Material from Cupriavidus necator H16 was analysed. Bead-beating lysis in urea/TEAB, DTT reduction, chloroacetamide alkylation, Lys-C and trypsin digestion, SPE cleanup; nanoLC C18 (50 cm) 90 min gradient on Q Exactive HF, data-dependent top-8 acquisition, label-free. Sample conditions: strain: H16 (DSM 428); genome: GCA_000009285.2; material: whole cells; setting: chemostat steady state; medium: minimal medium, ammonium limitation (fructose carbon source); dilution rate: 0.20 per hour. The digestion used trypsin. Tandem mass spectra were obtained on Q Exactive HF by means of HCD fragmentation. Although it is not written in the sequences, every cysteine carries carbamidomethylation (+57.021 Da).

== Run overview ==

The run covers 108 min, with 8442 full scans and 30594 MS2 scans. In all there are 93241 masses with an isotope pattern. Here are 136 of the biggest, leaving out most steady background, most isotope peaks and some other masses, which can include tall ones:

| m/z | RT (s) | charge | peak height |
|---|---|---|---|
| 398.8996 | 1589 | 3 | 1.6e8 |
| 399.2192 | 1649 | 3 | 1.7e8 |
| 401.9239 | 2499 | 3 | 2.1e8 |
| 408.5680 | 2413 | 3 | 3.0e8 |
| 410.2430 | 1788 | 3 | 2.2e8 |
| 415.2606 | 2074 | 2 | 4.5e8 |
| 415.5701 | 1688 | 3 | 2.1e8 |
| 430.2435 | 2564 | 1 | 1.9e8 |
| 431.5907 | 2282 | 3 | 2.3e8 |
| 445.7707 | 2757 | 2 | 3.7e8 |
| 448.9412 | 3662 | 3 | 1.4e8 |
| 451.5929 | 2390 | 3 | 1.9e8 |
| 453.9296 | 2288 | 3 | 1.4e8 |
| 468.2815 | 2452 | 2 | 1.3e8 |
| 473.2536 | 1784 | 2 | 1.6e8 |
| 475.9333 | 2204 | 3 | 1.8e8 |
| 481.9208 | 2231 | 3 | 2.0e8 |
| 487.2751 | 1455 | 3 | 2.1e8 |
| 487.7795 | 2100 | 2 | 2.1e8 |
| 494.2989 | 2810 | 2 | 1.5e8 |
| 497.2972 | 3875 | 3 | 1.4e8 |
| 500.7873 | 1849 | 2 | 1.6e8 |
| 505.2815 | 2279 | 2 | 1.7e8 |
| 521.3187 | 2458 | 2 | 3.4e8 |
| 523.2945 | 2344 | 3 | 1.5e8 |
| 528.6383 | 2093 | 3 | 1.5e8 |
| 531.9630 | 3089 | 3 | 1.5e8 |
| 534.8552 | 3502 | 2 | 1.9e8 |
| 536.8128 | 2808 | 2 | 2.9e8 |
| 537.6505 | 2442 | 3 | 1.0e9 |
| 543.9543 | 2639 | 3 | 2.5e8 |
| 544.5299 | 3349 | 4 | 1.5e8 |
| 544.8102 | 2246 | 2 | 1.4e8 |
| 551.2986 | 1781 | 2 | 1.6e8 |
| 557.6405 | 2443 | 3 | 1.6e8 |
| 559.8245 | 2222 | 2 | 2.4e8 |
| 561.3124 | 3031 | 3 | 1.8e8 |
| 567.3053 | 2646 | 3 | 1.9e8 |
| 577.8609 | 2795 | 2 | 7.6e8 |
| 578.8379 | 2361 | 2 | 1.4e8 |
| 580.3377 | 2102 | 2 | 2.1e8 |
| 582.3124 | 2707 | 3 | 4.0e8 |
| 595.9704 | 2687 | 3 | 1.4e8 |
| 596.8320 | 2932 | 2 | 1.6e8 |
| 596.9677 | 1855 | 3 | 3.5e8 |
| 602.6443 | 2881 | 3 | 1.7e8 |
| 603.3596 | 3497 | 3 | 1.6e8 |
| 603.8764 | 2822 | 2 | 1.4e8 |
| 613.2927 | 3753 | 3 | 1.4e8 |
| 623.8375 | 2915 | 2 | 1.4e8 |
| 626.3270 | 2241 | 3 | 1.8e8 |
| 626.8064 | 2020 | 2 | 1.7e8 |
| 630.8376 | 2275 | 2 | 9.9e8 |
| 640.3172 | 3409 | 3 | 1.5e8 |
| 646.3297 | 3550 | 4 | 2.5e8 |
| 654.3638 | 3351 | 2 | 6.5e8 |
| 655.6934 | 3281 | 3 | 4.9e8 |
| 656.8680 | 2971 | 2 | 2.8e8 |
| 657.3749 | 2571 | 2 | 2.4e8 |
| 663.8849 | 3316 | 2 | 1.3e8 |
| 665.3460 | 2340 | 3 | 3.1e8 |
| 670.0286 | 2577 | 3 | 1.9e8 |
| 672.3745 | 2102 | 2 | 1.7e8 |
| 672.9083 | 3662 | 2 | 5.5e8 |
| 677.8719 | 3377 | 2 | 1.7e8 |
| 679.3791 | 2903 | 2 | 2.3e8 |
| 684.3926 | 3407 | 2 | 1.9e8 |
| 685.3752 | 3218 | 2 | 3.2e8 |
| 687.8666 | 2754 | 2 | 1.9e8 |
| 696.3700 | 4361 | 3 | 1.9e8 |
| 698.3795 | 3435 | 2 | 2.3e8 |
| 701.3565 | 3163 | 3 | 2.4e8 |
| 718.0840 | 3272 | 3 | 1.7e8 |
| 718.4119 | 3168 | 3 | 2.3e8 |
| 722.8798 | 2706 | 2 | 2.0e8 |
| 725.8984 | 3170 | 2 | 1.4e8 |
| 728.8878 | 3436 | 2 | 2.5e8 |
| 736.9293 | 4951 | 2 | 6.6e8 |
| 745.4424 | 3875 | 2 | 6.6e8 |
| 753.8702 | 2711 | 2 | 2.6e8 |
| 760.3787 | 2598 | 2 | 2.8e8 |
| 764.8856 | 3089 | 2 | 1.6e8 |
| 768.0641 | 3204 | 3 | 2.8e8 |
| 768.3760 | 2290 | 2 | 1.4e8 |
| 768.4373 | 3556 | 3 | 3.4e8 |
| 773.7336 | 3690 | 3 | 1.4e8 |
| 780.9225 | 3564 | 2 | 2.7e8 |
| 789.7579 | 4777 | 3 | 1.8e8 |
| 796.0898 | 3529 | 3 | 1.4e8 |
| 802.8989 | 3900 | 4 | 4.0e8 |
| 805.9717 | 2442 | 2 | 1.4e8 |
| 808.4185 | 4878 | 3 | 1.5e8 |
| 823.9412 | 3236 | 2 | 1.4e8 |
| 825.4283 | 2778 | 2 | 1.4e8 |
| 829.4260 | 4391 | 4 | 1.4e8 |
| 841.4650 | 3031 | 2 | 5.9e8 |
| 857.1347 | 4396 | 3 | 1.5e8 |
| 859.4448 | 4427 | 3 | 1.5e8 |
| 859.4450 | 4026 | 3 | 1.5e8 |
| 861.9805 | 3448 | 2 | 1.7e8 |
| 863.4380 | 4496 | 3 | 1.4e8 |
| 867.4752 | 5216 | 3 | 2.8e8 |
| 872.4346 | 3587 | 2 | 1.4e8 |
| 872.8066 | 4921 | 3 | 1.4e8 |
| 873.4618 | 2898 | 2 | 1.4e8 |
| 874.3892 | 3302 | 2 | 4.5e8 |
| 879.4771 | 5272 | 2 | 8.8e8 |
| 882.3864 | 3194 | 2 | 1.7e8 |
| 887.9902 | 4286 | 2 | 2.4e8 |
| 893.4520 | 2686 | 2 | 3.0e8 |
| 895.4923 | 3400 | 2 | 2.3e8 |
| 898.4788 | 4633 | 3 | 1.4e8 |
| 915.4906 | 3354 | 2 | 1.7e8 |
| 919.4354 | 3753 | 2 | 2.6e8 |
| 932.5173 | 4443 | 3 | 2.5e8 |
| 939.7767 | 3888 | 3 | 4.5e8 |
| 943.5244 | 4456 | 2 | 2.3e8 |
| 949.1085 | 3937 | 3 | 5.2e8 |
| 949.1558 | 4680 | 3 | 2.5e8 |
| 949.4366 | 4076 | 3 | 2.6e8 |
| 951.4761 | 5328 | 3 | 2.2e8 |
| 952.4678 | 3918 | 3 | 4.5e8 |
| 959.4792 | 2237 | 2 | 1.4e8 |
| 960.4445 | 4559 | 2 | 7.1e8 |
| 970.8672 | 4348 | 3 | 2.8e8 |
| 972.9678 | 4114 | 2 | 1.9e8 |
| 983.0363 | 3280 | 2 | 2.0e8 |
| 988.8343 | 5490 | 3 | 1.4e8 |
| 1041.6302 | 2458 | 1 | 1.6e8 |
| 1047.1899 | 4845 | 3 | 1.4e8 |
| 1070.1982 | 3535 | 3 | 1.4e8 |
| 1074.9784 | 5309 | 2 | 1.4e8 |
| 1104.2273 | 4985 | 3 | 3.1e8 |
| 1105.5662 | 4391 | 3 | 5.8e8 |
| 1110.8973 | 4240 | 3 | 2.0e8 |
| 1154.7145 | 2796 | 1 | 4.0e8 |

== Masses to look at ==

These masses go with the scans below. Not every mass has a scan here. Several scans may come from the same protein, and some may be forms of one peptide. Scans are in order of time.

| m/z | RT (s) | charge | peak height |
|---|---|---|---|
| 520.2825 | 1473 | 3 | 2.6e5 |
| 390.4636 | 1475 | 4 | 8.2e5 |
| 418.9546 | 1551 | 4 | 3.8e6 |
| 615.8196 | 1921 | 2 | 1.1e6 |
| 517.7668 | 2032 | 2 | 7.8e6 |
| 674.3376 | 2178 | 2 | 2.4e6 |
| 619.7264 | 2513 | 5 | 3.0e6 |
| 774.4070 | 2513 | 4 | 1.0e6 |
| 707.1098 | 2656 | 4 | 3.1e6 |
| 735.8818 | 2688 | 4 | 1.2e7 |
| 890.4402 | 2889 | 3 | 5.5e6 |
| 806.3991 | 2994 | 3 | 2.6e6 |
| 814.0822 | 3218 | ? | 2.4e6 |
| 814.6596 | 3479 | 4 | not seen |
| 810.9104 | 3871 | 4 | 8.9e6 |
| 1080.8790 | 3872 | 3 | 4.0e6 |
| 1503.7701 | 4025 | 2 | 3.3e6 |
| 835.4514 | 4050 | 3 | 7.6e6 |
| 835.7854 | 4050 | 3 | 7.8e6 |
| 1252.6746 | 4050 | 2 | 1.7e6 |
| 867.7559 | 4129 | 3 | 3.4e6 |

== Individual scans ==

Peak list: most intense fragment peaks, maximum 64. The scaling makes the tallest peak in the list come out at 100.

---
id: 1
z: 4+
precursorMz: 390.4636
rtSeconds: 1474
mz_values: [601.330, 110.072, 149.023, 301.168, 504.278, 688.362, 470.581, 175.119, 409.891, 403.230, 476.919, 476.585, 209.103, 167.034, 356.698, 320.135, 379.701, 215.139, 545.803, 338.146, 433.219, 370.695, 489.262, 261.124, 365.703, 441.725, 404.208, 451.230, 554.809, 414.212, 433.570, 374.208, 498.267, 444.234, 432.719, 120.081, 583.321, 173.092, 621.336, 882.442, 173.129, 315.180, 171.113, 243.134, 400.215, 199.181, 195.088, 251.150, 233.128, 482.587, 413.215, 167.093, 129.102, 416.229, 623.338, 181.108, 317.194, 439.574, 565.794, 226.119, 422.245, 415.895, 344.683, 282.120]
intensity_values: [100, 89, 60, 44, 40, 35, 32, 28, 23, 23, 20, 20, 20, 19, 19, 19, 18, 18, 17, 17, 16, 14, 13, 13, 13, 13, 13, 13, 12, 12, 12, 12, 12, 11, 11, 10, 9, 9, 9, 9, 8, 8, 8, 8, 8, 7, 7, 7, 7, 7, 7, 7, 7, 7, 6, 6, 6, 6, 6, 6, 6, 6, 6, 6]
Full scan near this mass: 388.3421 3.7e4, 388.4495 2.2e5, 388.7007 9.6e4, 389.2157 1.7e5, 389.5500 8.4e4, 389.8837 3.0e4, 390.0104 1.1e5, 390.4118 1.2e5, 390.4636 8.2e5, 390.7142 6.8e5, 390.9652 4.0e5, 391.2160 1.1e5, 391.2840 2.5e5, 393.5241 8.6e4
Ions assigned: 110.072 Imm-H | 167.093 internal GH-CO | 171.113 internal IG | 175.119 y1+ | 181.108 internal AH-CO | 195.088 internal GH | 209.103 internal AH | 215.139 a2+ | 226.119 b4++ | 243.134 b2+ | 251.150 internal HL | 282.120 internal GHS | 301.168 y5++ | 320.135 internal EAH-H2O | 338.146 internal EAH | 344.683 y6++ | 403.230 y3+ | 404.208 y7-H2O++ | 413.215 y7++ | 415.895 y11+++ | 416.229 y11+++ iso1 | 432.719 y8-H2O++ | 433.219 b4-H2O+ | 439.574 y12+++ | 441.725 y8++ | 451.230 b4+ | 482.587 y13+++ | 489.262 y9-H2O++ | 498.267 y9++ | 504.278 y4+ | 545.803 y10-H2O++ | 554.809 y10++ | 583.321 y5-H2O+ | 601.330 y5+ | 623.338 y11++ | 688.362 y6+ | 882.442 y8+
Interpretation: LEAHLIGHSPTVER
How sure: firm, 99%
Other candidates: -

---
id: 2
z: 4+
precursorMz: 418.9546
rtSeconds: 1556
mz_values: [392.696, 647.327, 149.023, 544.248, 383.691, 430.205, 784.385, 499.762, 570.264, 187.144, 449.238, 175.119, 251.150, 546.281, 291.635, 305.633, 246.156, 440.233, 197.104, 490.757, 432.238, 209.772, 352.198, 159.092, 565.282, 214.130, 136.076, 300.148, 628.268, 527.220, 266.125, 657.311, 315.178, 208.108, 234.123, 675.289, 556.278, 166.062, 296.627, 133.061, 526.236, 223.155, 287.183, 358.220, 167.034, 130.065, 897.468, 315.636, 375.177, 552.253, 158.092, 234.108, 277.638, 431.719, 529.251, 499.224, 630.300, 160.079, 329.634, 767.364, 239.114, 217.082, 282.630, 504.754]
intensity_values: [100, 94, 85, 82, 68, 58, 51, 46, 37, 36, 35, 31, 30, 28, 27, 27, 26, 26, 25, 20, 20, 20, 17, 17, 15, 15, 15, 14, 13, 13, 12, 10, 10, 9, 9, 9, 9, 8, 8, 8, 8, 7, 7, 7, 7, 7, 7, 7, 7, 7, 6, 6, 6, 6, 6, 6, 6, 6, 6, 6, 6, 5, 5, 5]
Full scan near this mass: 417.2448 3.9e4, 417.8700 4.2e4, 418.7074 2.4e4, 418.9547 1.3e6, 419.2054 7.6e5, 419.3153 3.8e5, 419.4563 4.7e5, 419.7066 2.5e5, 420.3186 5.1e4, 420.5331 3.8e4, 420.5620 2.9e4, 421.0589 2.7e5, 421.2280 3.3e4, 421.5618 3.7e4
Ions assigned: nothing assigned
Interpretation: unidentified

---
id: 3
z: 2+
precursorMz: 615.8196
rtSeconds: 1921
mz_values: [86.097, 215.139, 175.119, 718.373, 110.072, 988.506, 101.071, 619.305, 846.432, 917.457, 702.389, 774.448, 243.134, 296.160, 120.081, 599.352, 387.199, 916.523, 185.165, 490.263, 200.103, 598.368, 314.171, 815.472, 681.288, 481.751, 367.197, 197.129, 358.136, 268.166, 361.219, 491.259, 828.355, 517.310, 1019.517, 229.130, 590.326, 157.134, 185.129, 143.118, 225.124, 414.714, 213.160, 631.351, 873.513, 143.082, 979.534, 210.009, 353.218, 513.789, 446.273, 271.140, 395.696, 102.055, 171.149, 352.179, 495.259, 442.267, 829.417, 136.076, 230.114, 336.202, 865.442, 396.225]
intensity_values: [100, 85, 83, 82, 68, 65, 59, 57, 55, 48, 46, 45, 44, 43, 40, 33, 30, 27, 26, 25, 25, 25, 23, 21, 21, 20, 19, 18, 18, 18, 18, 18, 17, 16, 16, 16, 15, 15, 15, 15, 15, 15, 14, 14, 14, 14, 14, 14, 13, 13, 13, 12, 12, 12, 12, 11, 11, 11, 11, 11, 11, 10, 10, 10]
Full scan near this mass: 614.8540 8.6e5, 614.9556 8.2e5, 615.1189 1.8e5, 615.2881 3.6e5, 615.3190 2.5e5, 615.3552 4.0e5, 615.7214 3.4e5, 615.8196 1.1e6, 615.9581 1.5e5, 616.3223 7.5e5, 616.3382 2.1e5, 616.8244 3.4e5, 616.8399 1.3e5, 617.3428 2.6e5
Ions assigned: 86.097 Imm-L/I | 101.071 Imm-Q | 102.055 a1+ | 143.082 internal AA | 157.134 internal LA-CO | 175.119 y1+ | 185.129 internal LA | 200.103 internal AQ | 215.139 a2+ | 225.124 b2-H2O+ | 243.134 b2+ | 271.140 internal AAQ | 296.160 b3-H2O+ | 314.171 b3+ | 361.219 y3+ | 367.197 b4-H2O+ | 414.714 y7-H2O++ | 490.263 y4+ | 495.259 b5-H2O+ | 619.305 y5+ | 718.373 y6+ | 846.432 y7+ | 988.506 y9+
Interpretation: ELAAQVEESVR
How sure: firm, 99%
Other candidates: -
Another precursor seems to contribute: VVHVLTHDSIGLGEDGPTHQPVEHAASLR [z=5] - 336.202 b3+ | 446.273 y4+ | 517.310 y5+ | 979.534 y9+

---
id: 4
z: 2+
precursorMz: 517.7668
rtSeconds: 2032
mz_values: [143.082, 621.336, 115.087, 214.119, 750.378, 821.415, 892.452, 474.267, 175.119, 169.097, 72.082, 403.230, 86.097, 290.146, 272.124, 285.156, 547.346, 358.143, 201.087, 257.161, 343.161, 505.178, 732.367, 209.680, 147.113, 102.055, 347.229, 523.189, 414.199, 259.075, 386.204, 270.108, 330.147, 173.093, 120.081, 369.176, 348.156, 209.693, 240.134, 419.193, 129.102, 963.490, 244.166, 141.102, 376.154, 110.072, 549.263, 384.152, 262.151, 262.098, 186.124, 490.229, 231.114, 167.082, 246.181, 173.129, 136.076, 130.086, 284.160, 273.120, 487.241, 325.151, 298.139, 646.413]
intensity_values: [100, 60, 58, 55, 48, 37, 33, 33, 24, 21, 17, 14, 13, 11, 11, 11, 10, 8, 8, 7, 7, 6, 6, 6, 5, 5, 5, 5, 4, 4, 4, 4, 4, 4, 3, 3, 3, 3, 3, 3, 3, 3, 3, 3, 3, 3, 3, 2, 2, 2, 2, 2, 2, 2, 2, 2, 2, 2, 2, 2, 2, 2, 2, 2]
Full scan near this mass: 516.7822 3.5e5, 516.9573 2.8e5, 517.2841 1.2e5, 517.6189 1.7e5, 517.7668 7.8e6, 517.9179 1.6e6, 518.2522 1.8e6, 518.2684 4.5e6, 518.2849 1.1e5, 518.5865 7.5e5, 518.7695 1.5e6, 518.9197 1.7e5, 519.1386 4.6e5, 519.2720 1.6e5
Ions assigned: 86.097 Imm-L/I | 102.055 Imm-E | 115.087 a2+ | 120.081 Imm-F | 143.082 b2+ | 173.093 internal AE-CO | 175.119 y1+ | 186.124 a3+ | 201.087 internal AE | 214.119 b3+ | 257.161 a4+ | 272.124 internal AAE | 273.120 y2-NH3+ | 285.156 b4+ | 290.146 y2+ | 330.147 internal AEF-H2O | 343.161 internal AAAE | 348.156 internal AEF | 386.204 y3-NH3+ | 403.230 y3+ | 414.199 b5+ | 419.193 internal AAEF | 474.267 y4+ | 621.336 y5+ | 732.367 y6-H2O+ | 750.378 y6+ | 821.415 y7+ | 892.452 y8+ | 963.490 y9+
Interpretation: AAAAEFALDR
How sure: firm, 99%
Other candidates: -
Another precursor seems to contribute: EM[Oxidation]VM[Oxidation]PGDNVSITVK [z=3] - 147.113 y1+ | 246.181 y2+ | 347.229 y3+ | 376.154 b3+ | 523.189 b4+ | 547.346 y5+ | 646.413 y6+

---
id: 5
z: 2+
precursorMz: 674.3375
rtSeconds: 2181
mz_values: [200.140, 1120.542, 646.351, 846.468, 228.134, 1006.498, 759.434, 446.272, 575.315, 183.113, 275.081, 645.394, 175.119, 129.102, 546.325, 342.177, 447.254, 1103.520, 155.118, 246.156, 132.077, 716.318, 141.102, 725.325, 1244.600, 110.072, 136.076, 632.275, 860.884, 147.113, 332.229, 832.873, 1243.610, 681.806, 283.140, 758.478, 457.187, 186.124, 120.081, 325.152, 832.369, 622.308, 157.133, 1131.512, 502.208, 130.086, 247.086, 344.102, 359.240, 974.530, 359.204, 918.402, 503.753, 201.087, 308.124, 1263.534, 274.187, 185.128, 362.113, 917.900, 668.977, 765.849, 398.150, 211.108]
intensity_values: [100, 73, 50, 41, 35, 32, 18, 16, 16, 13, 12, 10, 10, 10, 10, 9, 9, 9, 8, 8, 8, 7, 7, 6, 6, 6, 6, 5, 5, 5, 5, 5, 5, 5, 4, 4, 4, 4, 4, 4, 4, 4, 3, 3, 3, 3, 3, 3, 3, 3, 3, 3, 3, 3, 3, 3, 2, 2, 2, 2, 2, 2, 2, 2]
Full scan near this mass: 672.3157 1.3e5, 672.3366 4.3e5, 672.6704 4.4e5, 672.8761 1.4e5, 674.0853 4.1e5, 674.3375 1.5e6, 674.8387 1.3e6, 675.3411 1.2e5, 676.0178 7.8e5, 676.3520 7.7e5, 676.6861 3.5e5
Ions assigned: 157.133 internal IA-CO | 175.119 y1+ | 185.128 internal IA | 200.140 a2+ | 201.087 internal AE | 211.108 b2-NH3+ | 228.134 b2+ | 246.156 y2+ | 247.086 internal NC-CO | 275.081 internal NC | 325.152 b3-NH3+ | 342.177 b3+ | 344.102 internal NCS-H2O | 359.240 y3+ | 362.113 internal NCS | 446.272 y4+ | 502.208 b4+ | 503.753 y9++ | 575.315 y5+ | 646.351 y6+ | 759.434 y7+ | 846.468 y8+ | 1006.498 y9+ | 1103.520 y10-NH3+ | 1120.542 y10+
Interpretation: NINCSIAESIAR
How sure: firm, 99%
Other candidates: -

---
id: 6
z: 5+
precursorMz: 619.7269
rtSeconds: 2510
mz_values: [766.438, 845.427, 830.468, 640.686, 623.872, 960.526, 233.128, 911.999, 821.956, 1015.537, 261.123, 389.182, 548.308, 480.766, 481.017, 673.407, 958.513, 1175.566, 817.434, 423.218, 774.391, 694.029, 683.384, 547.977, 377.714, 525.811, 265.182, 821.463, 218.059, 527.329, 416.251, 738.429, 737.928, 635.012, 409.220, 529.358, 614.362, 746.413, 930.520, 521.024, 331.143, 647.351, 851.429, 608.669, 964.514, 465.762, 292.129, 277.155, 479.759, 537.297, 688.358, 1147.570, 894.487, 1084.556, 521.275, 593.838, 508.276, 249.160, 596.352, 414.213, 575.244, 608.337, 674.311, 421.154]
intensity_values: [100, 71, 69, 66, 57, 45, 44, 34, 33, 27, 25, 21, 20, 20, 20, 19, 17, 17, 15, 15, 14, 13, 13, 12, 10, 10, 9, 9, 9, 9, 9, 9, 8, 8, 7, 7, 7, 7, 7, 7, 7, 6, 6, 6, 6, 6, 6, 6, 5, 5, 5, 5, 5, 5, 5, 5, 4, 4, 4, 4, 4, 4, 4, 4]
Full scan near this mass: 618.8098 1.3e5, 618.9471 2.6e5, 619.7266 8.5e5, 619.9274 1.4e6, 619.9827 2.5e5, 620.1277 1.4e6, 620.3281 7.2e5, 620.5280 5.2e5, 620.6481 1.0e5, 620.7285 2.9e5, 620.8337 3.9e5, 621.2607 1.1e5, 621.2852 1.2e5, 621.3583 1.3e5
Ions assigned: 218.059 internal GC | 233.128 internal PY-CO | 261.123 internal PY | 265.182 y4++ | 292.129 internal YQ | 331.143 internal LGC | 389.182 internal PYQ | 414.213 b8-H2O++ | 416.251 y11+++ | 421.154 internal CPY | 423.218 b8++ | 479.759 b9++ | 508.276 b10++ | 525.811 y9++ | 527.329 b5+ | 529.358 y4+ | 575.244 internal PYQGE | 596.352 b6-H2O+ | 608.337 y16+++ | 608.669 y16+++ iso1 | 614.362 b6+ | 623.872 y11++ | 640.686 y17+++ | 673.407 y12++ | 674.311 internal PYQGEV | 694.029 y18+++ | 737.928 y13++ | 738.429 y13++ iso1 | 766.438 y14++ | 774.391 b7+ | 817.434 a8+ | 821.463 y15-H2O++ | 821.956 y15-NH3++ | 830.468 y15++ | 845.427 b8+ | 911.999 y16++ | 930.520 a9+ | 958.513 b9+ | 960.526 y17++ | 1015.537 b10+ | 1147.570 a11+ | 1175.566 b11+
Interpretation: LRGSISCALGCPYQGEVPVHAVVDVVRR
How sure: firm, 99%
Other candidates: -

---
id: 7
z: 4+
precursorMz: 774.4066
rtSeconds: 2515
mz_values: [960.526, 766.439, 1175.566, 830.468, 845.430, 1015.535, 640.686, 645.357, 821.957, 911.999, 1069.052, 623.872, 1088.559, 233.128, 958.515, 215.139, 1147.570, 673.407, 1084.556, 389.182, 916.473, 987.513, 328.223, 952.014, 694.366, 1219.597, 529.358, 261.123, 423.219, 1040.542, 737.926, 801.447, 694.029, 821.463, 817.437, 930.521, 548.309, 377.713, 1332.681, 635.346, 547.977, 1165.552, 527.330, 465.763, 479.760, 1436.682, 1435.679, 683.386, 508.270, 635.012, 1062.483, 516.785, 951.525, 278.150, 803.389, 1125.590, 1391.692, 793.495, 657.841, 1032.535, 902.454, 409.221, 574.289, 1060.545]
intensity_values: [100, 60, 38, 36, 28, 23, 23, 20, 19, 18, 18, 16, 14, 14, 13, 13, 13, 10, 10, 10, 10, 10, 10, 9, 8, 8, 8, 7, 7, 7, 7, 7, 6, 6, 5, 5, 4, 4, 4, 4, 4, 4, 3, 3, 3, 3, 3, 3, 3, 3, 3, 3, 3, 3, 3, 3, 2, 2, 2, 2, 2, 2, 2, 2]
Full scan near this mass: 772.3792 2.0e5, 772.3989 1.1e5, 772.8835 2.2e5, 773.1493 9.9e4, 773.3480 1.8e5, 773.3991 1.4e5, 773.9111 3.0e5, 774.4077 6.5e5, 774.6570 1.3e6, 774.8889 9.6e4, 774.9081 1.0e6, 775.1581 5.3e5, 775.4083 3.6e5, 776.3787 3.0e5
The same neutral mass as scan 6, at another charge and at about the same time. The peaks in common include that scan's y12++, y13++, y14++, y15++, y16++, y17++, y17+++ and y18+++.
Ions assigned: 233.128 internal PY-CO | 261.123 internal PY | 389.182 internal PYQ | 423.219 b8++ | 479.760 b9++ | 508.270 b10++ | 527.330 b5+ | 529.358 y4+ | 623.872 y11++ | 640.686 y17+++ | 673.407 y12++ | 694.029 y18+++ | 694.366 y18+++ iso1 | 737.926 y13++ | 766.439 y14++ | 817.437 a8+ | 821.463 y15-H2O++ | 821.957 y15-NH3++ | 830.468 y15++ | 845.430 b8+ | 911.999 y16++ | 930.521 a9+ | 951.525 y17-H2O++ | 952.014 y17-NH3++ | 958.515 b9+ | 960.526 y17++ | 1015.535 b10+ | 1040.542 y18++ | 1060.545 y19-NH3++ | 1069.052 y19++ | 1125.590 y20++ | 1147.570 a11+ | 1175.566 b11+ | 1332.681 y24-NH3++ | 1435.679 b13+ | 1436.682 b13+ iso1
Interpretation: LRGSISCALGCPYQGEVPVHAVVDVVRR
How sure: good, 90%
Other candidates: -

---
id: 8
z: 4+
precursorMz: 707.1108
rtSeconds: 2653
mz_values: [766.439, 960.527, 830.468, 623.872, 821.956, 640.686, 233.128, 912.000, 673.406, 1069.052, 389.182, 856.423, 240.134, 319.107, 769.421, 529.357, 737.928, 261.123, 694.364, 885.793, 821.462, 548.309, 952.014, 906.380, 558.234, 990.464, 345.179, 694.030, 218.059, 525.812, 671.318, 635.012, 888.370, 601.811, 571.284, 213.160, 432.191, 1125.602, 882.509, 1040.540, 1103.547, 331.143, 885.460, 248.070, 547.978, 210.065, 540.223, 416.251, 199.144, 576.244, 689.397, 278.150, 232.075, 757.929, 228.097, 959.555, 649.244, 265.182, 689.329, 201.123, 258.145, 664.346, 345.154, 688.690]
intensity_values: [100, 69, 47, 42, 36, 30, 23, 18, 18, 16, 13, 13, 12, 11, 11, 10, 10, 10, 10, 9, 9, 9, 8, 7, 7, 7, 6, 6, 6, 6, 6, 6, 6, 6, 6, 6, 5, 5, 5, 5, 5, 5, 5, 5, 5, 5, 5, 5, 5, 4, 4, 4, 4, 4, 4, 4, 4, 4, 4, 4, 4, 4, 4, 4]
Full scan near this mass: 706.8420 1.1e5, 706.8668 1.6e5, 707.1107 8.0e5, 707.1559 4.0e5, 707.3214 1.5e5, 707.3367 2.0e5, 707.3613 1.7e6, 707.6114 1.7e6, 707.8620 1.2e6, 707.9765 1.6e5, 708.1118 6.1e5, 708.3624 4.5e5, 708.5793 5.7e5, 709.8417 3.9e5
Relative to scan 7, the neutral mass is about 269.18 Da lighter. The peaks in common include that scan's y15++, y16++, y17++, y17+++, y18++, y18+++, y19++ and y20++. Shifted by that mass: scan 7's b5+ to 258.145 (b3+ here), b8+ to 576.244 (b6+ here), b9+ to 689.329 (b7+ here), b11+ to 906.380 (b9+ here).
Ions assigned: 199.144 internal VV | 201.123 internal SI | 218.059 internal GC | 232.075 internal CA | 233.128 internal PY-CO | 240.134 b3-H2O+ | 248.070 internal SC | 258.145 b3+ | 261.123 internal PY | 265.182 y4++ | 319.107 internal SCA | 331.143 internal LGC | 345.179 b4+ | 389.182 internal PYQ | 416.251 y11+++ | 432.191 internal ISCA | 525.812 y9++ | 529.357 y4+ | 558.234 b6-H2O+ | 576.244 b6+ | 623.872 y11++ | 640.686 y17+++ | 671.318 b7-H2O+ | 673.406 y12++ | 689.329 b7+ | 694.030 y18+++ | 694.364 y18+++ iso1 | 737.928 y13++ | 757.929 y14-NH3++ | 766.439 y14++ | 821.462 y15-H2O++ | 821.956 y15-NH3++ | 830.468 y15++ | 888.370 b9-H2O+ | 906.380 b9+ | 912.000 y16++ | 952.014 y17-NH3++ | 960.527 y17++ | 1040.540 y18++ | 1069.052 y19++ | 1125.602 y20++
Interpretation: GSISCALGCPYQGEVPVHAVVDVVRR
How sure: firm, 99%
Other candidates: -

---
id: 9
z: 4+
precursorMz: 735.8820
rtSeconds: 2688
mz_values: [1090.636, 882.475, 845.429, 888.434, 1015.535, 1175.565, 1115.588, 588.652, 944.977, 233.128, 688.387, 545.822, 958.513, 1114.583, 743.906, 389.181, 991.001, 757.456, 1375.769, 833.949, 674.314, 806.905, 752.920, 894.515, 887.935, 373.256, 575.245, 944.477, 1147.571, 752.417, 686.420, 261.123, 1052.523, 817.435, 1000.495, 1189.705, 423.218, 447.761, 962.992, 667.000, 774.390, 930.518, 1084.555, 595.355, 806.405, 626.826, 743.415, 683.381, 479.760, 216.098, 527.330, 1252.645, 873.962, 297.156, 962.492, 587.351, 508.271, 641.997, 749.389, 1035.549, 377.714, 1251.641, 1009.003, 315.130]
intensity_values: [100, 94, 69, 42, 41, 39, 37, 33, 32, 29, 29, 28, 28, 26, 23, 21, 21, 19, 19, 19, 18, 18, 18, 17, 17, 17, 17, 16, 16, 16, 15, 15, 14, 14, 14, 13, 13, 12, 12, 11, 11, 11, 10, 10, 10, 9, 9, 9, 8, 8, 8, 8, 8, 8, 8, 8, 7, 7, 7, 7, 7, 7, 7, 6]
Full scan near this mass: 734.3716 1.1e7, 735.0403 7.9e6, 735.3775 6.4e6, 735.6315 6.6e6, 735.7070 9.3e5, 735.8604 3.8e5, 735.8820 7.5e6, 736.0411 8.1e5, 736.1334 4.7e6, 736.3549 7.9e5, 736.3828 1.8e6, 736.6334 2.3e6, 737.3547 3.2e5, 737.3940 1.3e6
Ions assigned: 233.128 internal PY-CO | 261.123 internal PY | 315.130 internal QGE | 373.256 y3+ | 389.181 internal PYQ | 423.218 b8++ | 447.761 y8++ | 479.760 b9++ | 508.271 b10++ | 527.330 b5+ | 545.822 y10++ | 575.245 internal PYQGE | 587.351 y5+ | 588.652 y16+++ | 595.355 y11++ | 641.997 y17+++ | 674.314 internal PYQGEV | 686.420 y6+ | 688.387 y13++ | 743.415 y14-H2O++ | 743.906 y14-NH3++ | 752.417 y14++ | 752.920 y14++ iso1 | 757.456 y7+ | 774.390 b7+ | 817.435 a8+ | 833.949 y15++ | 845.429 b8+ | 873.962 y16-NH3++ | 882.475 y16++ | 894.515 y8+ | 930.518 a9+ | 958.513 b9+ | 962.492 y17++ | 962.992 y17++ iso1 | 991.001 y18++ | 1015.535 b10+ | 1090.636 y10+ | 1147.571 a11+ | 1175.565 b11+ | 1189.705 y11+ | 1375.769 y13+
Interpretation: LRGSISCALGCPYQGEVPVHAVVDVVR at M+2
How sure: firm, 99%
Other candidates: -

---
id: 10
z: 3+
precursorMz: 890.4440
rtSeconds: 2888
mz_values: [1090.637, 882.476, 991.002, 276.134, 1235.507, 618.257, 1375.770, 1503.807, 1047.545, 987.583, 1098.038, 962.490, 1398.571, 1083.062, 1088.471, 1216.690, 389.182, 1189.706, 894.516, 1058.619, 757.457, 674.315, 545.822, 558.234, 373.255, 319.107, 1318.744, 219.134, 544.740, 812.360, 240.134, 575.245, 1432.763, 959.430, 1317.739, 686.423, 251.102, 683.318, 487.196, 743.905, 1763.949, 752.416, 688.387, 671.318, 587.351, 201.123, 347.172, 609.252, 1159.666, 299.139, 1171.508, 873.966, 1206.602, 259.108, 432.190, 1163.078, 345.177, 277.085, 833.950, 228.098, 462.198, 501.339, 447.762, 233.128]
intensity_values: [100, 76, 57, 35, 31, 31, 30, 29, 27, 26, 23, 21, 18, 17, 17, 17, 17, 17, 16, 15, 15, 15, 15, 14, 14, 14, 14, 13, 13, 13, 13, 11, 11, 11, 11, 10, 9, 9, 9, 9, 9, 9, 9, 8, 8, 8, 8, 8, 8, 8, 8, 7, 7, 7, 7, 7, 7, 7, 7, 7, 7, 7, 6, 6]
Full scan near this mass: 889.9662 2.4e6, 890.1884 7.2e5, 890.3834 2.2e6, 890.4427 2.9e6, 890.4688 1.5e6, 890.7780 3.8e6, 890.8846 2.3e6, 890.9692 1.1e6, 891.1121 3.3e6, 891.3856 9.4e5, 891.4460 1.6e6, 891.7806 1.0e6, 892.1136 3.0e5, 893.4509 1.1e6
Against scan 8, the neutral mass is about 156.10 Da lighter. The peaks in common include that scan's b4+. Shifted by that mass, divided by the ion's charge: scan 8's y4+ to 373.255 (y3+ here), y9++ to 447.762 (y8++ here), y11++ to 545.822 (y10++ here), y14++ to 688.387 (y13++ here), y15++ to 752.416 (y14++ here).
Ions assigned: 201.123 internal SI | 240.134 b3-H2O+ | 319.107 internal SCA | 345.177 b4+ | 373.255 y3+ | 389.182 internal PYQ | 432.190 internal ISCA | 447.762 y8++ | 487.196 b5-H2O+ | 545.822 y10++ | 558.234 b6-H2O+ | 575.245 internal PYQGE | 587.351 y5+ | 671.318 b7-H2O+ | 674.315 internal PYQGEV | 686.423 y6+ | 688.387 y13++ | 743.905 y14-NH3++ | 752.416 y14++ | 757.457 y7+ | 833.950 y15++ | 873.966 y16-NH3++ | 882.476 y16++ | 894.516 y8+ | 962.490 y17++ | 991.002 y18++ | 1047.545 y19++ | 1083.062 y20++ | 1090.637 y10+ | 1163.078 y21++ | 1189.706 y11+ | 1206.602 y22++ | 1318.744 y12+ | 1375.770 y13+ | 1763.949 y16+
Interpretation: GSISCALGCPYQGEVPVHAVVDVVR
How sure: firm, 99%
Other candidates: -
Another precursor seems to contribute: FQADTGTAGTTNLGALLK [z=2] - 276.134 b2+ | 347.172 b3+ | 462.198 b4+ | 501.339 y5+ | 987.583 y10+ | 1058.619 y11+ | 1159.666 y12+ | 1216.690 y13+ | 1317.739 y14+ | 1432.763 y15+ | 1503.807 y16+

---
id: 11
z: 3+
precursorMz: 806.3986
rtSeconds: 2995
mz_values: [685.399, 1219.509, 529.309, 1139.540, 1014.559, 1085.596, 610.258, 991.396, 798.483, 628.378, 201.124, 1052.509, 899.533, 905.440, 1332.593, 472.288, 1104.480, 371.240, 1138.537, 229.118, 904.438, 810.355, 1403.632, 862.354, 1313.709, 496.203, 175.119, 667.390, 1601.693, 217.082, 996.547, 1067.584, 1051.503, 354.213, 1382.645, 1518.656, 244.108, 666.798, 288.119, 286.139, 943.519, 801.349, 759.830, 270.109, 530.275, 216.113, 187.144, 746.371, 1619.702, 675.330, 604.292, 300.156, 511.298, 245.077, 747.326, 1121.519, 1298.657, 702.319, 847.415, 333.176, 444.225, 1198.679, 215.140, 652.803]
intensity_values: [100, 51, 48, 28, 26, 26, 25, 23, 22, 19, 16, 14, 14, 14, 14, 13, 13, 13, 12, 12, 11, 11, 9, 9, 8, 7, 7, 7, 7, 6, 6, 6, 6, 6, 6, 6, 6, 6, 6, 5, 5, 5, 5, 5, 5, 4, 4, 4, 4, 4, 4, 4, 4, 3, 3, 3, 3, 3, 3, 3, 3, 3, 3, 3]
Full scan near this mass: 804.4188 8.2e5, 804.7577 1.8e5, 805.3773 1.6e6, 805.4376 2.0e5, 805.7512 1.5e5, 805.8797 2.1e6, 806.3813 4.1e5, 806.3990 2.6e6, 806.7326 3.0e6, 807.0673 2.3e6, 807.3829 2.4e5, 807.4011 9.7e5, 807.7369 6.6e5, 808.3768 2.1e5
Ions assigned: 175.119 y1+ | 187.144 internal TI-CO | 215.140 internal TI | 217.082 internal DT | 245.077 internal DE | 270.109 internal ADT-H2O | 288.119 internal ADT | 300.156 internal ELG | 354.213 y3-NH3+ | 371.240 y3+ | 472.288 y4+ | 496.203 b8++ | 511.298 y5-H2O+ | 529.309 y5+ | 530.275 b4+ | 610.258 b10++ | 628.378 y6+ | 666.798 b11++ | 667.390 y7-H2O+ | 685.399 y7+ | 702.319 b12++ | 747.326 b6+ | 759.830 b13++ | 798.483 y8+ | 801.349 b14-H2O++ | 810.355 b14++ | 862.354 b7+ | 899.533 y9+ | 991.396 b8+ | 996.547 y10-H2O+ | 1014.559 y10+ | 1067.584 y11-H2O+ | 1085.596 y11+ | 1104.480 b9+ | 1198.679 y12+ | 1219.509 b10+ | 1313.709 y13+ | 1332.593 b11+ | 1403.632 b12+ | 1518.656 b13+ | 1601.693 b14-H2O+ | 1619.702 b14+
Interpretation: MRELGCDEIDIADTIGVGTPVR
How sure: firm, 99%
Other candidates: -
Another precursor seems to contribute: DIGWSFGTAAAAEGEK [z=2] - 229.118 b2+ | 286.139 b3+ | 333.176 y3+ | 604.292 y6+ | 675.330 y7+ | 746.371 y8+ | 847.415 y9+ | 904.438 y10+ | 1051.503 y11+ | 1138.537 y12+

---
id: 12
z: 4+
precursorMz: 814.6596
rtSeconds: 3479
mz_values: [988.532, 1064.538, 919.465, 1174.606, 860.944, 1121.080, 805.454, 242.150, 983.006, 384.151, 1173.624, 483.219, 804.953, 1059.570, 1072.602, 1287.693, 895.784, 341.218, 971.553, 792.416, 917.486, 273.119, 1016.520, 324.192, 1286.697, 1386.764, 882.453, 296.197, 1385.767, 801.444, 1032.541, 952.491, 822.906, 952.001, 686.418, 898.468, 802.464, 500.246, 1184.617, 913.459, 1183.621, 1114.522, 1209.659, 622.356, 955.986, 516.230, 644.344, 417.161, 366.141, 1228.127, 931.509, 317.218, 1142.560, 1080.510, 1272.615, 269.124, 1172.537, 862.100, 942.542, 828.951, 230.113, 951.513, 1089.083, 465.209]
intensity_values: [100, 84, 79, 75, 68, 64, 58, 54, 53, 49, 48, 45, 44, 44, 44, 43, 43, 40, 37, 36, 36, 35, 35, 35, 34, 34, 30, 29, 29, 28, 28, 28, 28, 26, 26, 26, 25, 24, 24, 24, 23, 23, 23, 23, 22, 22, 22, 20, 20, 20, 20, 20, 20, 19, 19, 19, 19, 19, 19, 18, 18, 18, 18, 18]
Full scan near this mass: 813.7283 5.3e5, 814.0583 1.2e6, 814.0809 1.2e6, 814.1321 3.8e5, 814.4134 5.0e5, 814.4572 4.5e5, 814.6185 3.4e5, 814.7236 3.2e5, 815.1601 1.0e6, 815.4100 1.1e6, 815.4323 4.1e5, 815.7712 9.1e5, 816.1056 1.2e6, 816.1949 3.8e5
Ions assigned: 230.113 b3+ | 269.124 b4-H2O+ | 273.119 internal TGN | 384.151 b5-NH3+ | 417.161 internal ATED | 483.219 b6-NH3+ | 500.246 b6+ | 686.418 y6+ | 792.416 y15++ | 801.444 y7+ | 860.944 y16++ | 862.100 y23+++ | 895.784 y24+++ | 917.486 y17++ | 919.465 y25+++ | 952.491 y26+++ | 971.553 y9+ | 983.006 y18++ | 1032.541 y19-CH4SO++ | 1064.538 y19++ | 1072.602 y10+ | 1089.083 y20-CH4SO++ | 1121.080 y20++ | 1209.659 y11+ | 1228.127 y22++
Interpretation: GATGNVATEDVLYMLHGM[Oxidation]GIHTGIDLEAVVR
How sure: firm, 99%
Other candidates: -

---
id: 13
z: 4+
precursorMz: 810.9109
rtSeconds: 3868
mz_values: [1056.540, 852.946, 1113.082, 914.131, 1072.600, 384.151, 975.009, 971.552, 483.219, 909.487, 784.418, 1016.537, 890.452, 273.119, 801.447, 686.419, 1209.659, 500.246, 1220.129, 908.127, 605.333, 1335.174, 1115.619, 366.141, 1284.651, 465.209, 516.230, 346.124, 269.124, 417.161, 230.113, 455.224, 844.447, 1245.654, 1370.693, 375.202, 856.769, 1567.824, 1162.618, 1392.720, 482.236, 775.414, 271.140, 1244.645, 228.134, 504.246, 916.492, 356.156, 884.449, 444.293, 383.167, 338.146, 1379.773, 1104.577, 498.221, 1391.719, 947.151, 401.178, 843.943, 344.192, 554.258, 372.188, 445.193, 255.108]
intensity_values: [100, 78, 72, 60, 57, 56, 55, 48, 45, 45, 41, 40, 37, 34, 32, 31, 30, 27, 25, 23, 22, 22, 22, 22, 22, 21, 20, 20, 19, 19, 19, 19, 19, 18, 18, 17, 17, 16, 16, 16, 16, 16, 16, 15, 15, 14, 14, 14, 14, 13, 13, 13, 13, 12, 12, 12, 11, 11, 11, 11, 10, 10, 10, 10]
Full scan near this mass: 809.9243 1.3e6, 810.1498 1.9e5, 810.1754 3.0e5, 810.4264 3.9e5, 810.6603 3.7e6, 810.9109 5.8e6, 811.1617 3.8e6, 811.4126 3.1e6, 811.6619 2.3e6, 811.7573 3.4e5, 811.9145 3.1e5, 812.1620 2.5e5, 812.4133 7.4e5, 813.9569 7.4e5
Ions assigned: 230.113 b3+ | 255.108 internal TGN-H2O | 269.124 b4-H2O+ | 271.140 internal GNV | 273.119 internal TGN | 346.124 internal TED | 372.188 internal TGNV | 383.167 b5-H2O+ | 384.151 b5-NH3+ | 401.178 b5+ | 417.161 internal ATED | 444.293 y4+ | 445.193 internal TEDV | 482.236 b6-H2O+ | 483.219 b6-NH3+ | 500.246 b6+ | 554.258 b7-NH3+ | 605.333 y11++ | 686.419 y6+ | 775.414 y21+++ | 784.418 y15++ | 801.447 y7+ | 843.943 y16-H2O++ | 844.447 y16-H2O++ iso1 | 852.946 y16++ | 856.769 y23+++ | 890.452 y24+++ | 909.487 y17++ | 914.131 y25+++ | 947.151 y26+++ | 971.552 y9+ | 975.009 y18++ | 1056.540 y19++ | 1072.600 y10+ | 1104.577 y20-NH3++ | 1113.082 y20++ | 1162.618 y21++ | 1209.659 y11+ | 1220.129 y22++ | 1284.651 y23++ | 1335.174 y24++ | 1370.693 y25++ | 1379.773 y13+ | 1567.824 y15+
Interpretation: GATGNVATEDVLYMLHGMGIHTGIDLEAVVR at M+1
How sure: firm, 99%
Other candidates: -

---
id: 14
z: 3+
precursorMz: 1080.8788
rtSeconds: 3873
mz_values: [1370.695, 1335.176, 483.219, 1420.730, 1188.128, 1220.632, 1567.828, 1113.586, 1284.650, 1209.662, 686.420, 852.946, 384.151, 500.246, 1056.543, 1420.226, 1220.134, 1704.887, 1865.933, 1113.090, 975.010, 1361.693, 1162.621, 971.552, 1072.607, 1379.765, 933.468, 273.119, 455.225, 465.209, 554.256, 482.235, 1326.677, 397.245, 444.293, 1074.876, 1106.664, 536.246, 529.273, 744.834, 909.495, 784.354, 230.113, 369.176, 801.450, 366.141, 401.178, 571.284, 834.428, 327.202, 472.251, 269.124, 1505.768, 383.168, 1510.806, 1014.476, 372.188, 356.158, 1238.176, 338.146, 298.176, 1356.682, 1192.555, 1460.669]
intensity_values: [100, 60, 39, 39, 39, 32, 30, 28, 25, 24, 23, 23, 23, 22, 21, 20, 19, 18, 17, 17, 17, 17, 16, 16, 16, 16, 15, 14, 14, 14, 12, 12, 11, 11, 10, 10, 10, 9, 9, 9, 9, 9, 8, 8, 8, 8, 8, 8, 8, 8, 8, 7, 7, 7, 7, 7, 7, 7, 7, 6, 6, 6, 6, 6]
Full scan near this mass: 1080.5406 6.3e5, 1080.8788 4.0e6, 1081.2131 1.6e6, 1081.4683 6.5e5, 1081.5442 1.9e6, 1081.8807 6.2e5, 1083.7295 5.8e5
Ions assigned: 230.113 b3+ | 269.124 b4-H2O+ | 273.119 internal TGN | 372.188 internal TGNV | 383.168 b5-H2O+ | 384.151 b5-NH3+ | 401.178 b5+ | 444.293 y4+ | 472.251 a6+ | 482.235 b6-H2O+ | 483.219 b6-NH3+ | 500.246 b6+ | 554.256 b7-NH3+ | 571.284 b7+ | 686.420 y6+ | 784.354 b9-NH3+ | 801.450 y7+ | 852.946 y16++ | 909.495 y17++ | 971.552 y9+ | 975.010 y18++ | 1056.543 y19++ | 1072.607 y10+ | 1074.876 p-NH3+++ | 1113.090 y20++ | 1113.586 y20++ iso1 | 1162.621 y21++ | 1209.662 y11+ | 1220.134 y22++ | 1220.632 y22++ iso1 | 1284.650 y23++ | 1335.176 y24++ | 1361.693 y25-H2O++ | 1370.695 y25++ | 1379.765 y13+ | 1420.226 y26++ | 1420.730 y26++ iso1 | 1505.768 y28++ | 1510.806 y14+ | 1567.828 y15+ | 1704.887 y16+
Interpretation: GATGNVATEDVLYMLHGMGIHTGIDLEAVVR at M+1
How sure: firm, 99%
Other candidates: -

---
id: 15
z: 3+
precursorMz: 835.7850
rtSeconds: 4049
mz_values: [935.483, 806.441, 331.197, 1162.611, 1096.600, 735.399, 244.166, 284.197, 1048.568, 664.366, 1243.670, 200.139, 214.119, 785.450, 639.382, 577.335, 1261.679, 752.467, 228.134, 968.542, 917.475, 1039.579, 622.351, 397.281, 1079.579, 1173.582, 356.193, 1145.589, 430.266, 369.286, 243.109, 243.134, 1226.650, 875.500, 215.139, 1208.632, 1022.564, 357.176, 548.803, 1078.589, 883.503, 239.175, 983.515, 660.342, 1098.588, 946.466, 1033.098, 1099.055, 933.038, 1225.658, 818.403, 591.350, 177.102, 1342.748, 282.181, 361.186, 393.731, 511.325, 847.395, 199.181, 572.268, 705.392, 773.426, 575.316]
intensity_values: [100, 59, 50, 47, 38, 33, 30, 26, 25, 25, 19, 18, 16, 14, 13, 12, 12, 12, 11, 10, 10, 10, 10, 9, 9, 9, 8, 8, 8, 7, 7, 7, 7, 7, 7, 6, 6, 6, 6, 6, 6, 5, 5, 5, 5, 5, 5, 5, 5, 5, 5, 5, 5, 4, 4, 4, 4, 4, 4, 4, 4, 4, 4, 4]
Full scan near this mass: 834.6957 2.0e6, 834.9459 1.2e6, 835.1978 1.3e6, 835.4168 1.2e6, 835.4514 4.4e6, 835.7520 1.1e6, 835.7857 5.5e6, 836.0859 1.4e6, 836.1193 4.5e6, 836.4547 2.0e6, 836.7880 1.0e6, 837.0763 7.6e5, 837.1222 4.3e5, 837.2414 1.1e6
Ions assigned: 200.139 internal IN-CO | 214.119 internal VN | 215.139 internal LT | 228.134 internal IN | 243.109 internal NQ | 243.134 internal IE | 244.166 y2+ | 284.197 b3+ | 331.197 y3+ | 356.193 internal INQ | 357.176 internal NIE | 361.186 internal FVN | 369.286 a4+ | 397.281 b4+ | 430.266 y4+ | 511.325 b5+ | 577.335 y5+ | 622.351 b6-NH3+ | 639.382 b6+ | 664.366 y6+ | 735.399 y7+ | 752.467 b7+ | 806.441 y8+ | 917.475 y9-H2O+ | 935.483 y9+ | 968.542 b9+ | 1039.579 b10+ | 1048.568 y10+ | 1078.589 b11-H2O+ | 1079.579 b11-NH3+ | 1096.600 b11+ | 1145.589 y11-NH3+ | 1162.611 y11+ | 1225.658 b12-H2O+ | 1226.650 b12-NH3+ | 1243.670 b12+ | 1261.679 y12+ | 1342.748 b13+
Interpretation: VALINQLTDAGFVNIEAASFVSPK at M+1
How sure: firm, 99%
Other candidates: -

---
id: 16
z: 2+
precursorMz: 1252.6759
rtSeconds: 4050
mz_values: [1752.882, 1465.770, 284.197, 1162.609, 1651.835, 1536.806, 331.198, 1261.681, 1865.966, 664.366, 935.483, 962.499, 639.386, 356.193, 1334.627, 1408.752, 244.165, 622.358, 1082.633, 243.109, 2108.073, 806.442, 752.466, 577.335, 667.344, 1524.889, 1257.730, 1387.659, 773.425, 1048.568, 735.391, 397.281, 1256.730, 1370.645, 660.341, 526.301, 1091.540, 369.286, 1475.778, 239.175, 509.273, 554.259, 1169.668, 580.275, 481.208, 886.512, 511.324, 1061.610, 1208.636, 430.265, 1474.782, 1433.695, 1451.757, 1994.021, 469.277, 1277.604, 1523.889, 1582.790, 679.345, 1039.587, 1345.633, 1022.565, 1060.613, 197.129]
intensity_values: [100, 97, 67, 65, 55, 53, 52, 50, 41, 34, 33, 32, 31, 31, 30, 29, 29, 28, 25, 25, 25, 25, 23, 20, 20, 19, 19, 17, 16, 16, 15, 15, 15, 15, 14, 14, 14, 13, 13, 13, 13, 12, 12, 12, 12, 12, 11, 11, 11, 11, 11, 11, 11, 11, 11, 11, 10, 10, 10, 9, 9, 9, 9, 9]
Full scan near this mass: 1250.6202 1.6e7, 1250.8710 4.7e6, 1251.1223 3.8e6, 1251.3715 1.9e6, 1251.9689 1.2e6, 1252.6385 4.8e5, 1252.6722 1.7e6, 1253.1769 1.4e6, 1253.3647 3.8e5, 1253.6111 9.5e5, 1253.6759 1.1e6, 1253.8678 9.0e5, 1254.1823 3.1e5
Ions assigned: 243.109 internal NQ | 244.165 y2+ | 284.197 b3+ | 331.198 y3+ | 356.193 internal INQ | 369.286 a4+ | 397.281 b4+ | 430.265 y4+ | 469.277 internal LINQ | 511.324 b5+ | 577.335 y5+ | 622.358 b6-NH3+ | 639.386 b6+ | 664.366 y6+ | 752.466 b7+ | 806.442 y8+ | 935.483 y9+ | 1039.587 b10+ | 1048.568 y10+ | 1162.609 y11+ | 1261.681 y12+ | 1408.752 y13+ | 1465.770 y14+ | 1536.806 y15+ | 1651.835 y16+ | 1752.882 y17+ | 1865.966 y18+ | 1994.021 y19+ | 2108.073 y20+
Interpretation: VALINQLTDAGFVNIEAASFVSPK
How sure: firm, 99%
Other candidates: -

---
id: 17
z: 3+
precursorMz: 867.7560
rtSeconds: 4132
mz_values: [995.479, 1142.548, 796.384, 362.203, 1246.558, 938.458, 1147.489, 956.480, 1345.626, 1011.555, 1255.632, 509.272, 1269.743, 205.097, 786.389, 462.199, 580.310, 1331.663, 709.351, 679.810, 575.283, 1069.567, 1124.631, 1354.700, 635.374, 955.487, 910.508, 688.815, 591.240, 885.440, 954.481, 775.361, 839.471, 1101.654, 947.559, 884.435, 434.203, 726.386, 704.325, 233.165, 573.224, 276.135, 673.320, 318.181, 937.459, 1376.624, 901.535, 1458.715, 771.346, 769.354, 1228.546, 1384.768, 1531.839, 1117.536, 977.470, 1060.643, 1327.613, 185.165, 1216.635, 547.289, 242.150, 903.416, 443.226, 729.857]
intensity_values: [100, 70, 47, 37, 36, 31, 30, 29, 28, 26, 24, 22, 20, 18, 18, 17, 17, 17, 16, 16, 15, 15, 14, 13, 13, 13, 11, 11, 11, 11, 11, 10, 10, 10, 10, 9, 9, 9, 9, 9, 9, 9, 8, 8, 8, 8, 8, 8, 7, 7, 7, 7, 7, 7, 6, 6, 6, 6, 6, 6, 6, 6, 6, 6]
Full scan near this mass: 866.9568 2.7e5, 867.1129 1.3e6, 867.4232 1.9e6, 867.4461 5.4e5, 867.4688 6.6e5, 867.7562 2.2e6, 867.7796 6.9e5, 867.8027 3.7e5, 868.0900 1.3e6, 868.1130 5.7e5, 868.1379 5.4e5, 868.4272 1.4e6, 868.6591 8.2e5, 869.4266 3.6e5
Ions assigned: 205.097 b2+ | 242.150 internal GAI | 276.135 internal FGA | 318.181 internal IFG | 362.203 y3+ | 434.203 a5+ | 462.199 b5+ | 509.272 y4+ | 547.289 a6+ | 575.283 b6+ | 580.310 y5+ | 704.325 b7+ | 709.351 y6+ | 775.361 b8+ | 796.384 y7+ | 903.416 b10+ | 938.458 y9+ | 977.470 y10-H2O+ | 995.479 y10+ | 1142.548 y11+ | 1147.489 b12+ | 1228.546 b13-H2O+ | 1246.558 b13+ | 1255.632 y12+ | 1327.613 b14-H2O+ | 1345.626 b14+ | 1354.700 y13+ | 1458.715 b15+
Interpretation: GFEGAIEAGADEVVIFGAASEAFSQK at M+1
How sure: firm, 99%
Other candidates: -

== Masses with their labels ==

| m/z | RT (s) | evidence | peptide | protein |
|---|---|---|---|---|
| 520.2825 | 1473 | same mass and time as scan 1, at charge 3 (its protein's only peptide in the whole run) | LEAHLIGHSPTVER | gltR2 (rests on one peptide) |
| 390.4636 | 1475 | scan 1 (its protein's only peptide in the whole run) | LEAHLIGHSPTVER | gltR2 (rests on one peptide) |
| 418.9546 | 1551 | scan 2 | unassigned | - |
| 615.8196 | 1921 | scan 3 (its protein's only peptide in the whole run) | ELAAQVEESVR | rhlE1 (rests on one peptide) |
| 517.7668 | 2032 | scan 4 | AAAAEFALDR | hydroxymethylglutaryl-CoA lyase (Q0KF83) |
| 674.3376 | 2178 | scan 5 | NINCSIAESIAR | hydroxymethylglutaryl-CoA lyase (Q0KF83) |
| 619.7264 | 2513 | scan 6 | LRGSISCALGCPYQGEVPVHAVVDVVRR | hydroxymethylglutaryl-CoA lyase (Q0KF83) |
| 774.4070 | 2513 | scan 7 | LRGSISCALGCPYQGEVPVHAVVDVVRR | hydroxymethylglutaryl-CoA lyase (Q0KF83) |
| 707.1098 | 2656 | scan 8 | GSISCALGCPYQGEVPVHAVVDVVRR | hydroxymethylglutaryl-CoA lyase (Q0KF83) |
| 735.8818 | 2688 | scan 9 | LRGSISCALGCPYQGEVPVHAVVDVVR at M+2 | hydroxymethylglutaryl-CoA lyase (Q0KF83) |
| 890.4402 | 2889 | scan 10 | GSISCALGCPYQGEVPVHAVVDVVR | hydroxymethylglutaryl-CoA lyase (Q0KF83) |
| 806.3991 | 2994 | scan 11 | MRELGCDEIDIADTIGVGTPVR | hydroxymethylglutaryl-CoA lyase (Q0KF83) |
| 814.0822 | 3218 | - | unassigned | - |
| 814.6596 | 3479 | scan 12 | GATGNVATEDVLYMLHGM[Oxidation]GIHTGIDLEAVVR | hydroxymethylglutaryl-CoA lyase (Q0KF83) |
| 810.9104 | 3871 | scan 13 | GATGNVATEDVLYMLHGMGIHTGIDLEAVVR at M+1 | hydroxymethylglutaryl-CoA lyase (Q0KF83) |
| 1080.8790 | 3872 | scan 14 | GATGNVATEDVLYMLHGMGIHTGIDLEAVVR at M+1 | hydroxymethylglutaryl-CoA lyase (Q0KF83) |
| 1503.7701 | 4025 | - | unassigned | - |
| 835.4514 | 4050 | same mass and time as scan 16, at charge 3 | VALINQLTDAGFVNIEAASFVSPK | hydroxymethylglutaryl-CoA lyase (Q0KF83) |
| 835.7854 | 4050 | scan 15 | VALINQLTDAGFVNIEAASFVSPK at M+1 | hydroxymethylglutaryl-CoA lyase (Q0KF83) |
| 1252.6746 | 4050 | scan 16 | VALINQLTDAGFVNIEAASFVSPK | hydroxymethylglutaryl-CoA lyase (Q0KF83) |
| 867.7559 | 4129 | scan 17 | GFEGAIEAGADEVVIFGAASEAFSQK at M+1 | hydroxymethylglutaryl-CoA lyase (Q0KF83) |

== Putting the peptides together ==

- Scans 4, 5, 6, 7, 8, 9, 10, 11, 12, 13, 14, 15, 16 and 17: 10 peptides of hydroxymethylglutaryl-CoA lyase (H16_A0186, Q0KF83). These scans cover residues 31-54, 86-123, 138-187, 194-203 and 245-275 of its 311 residues.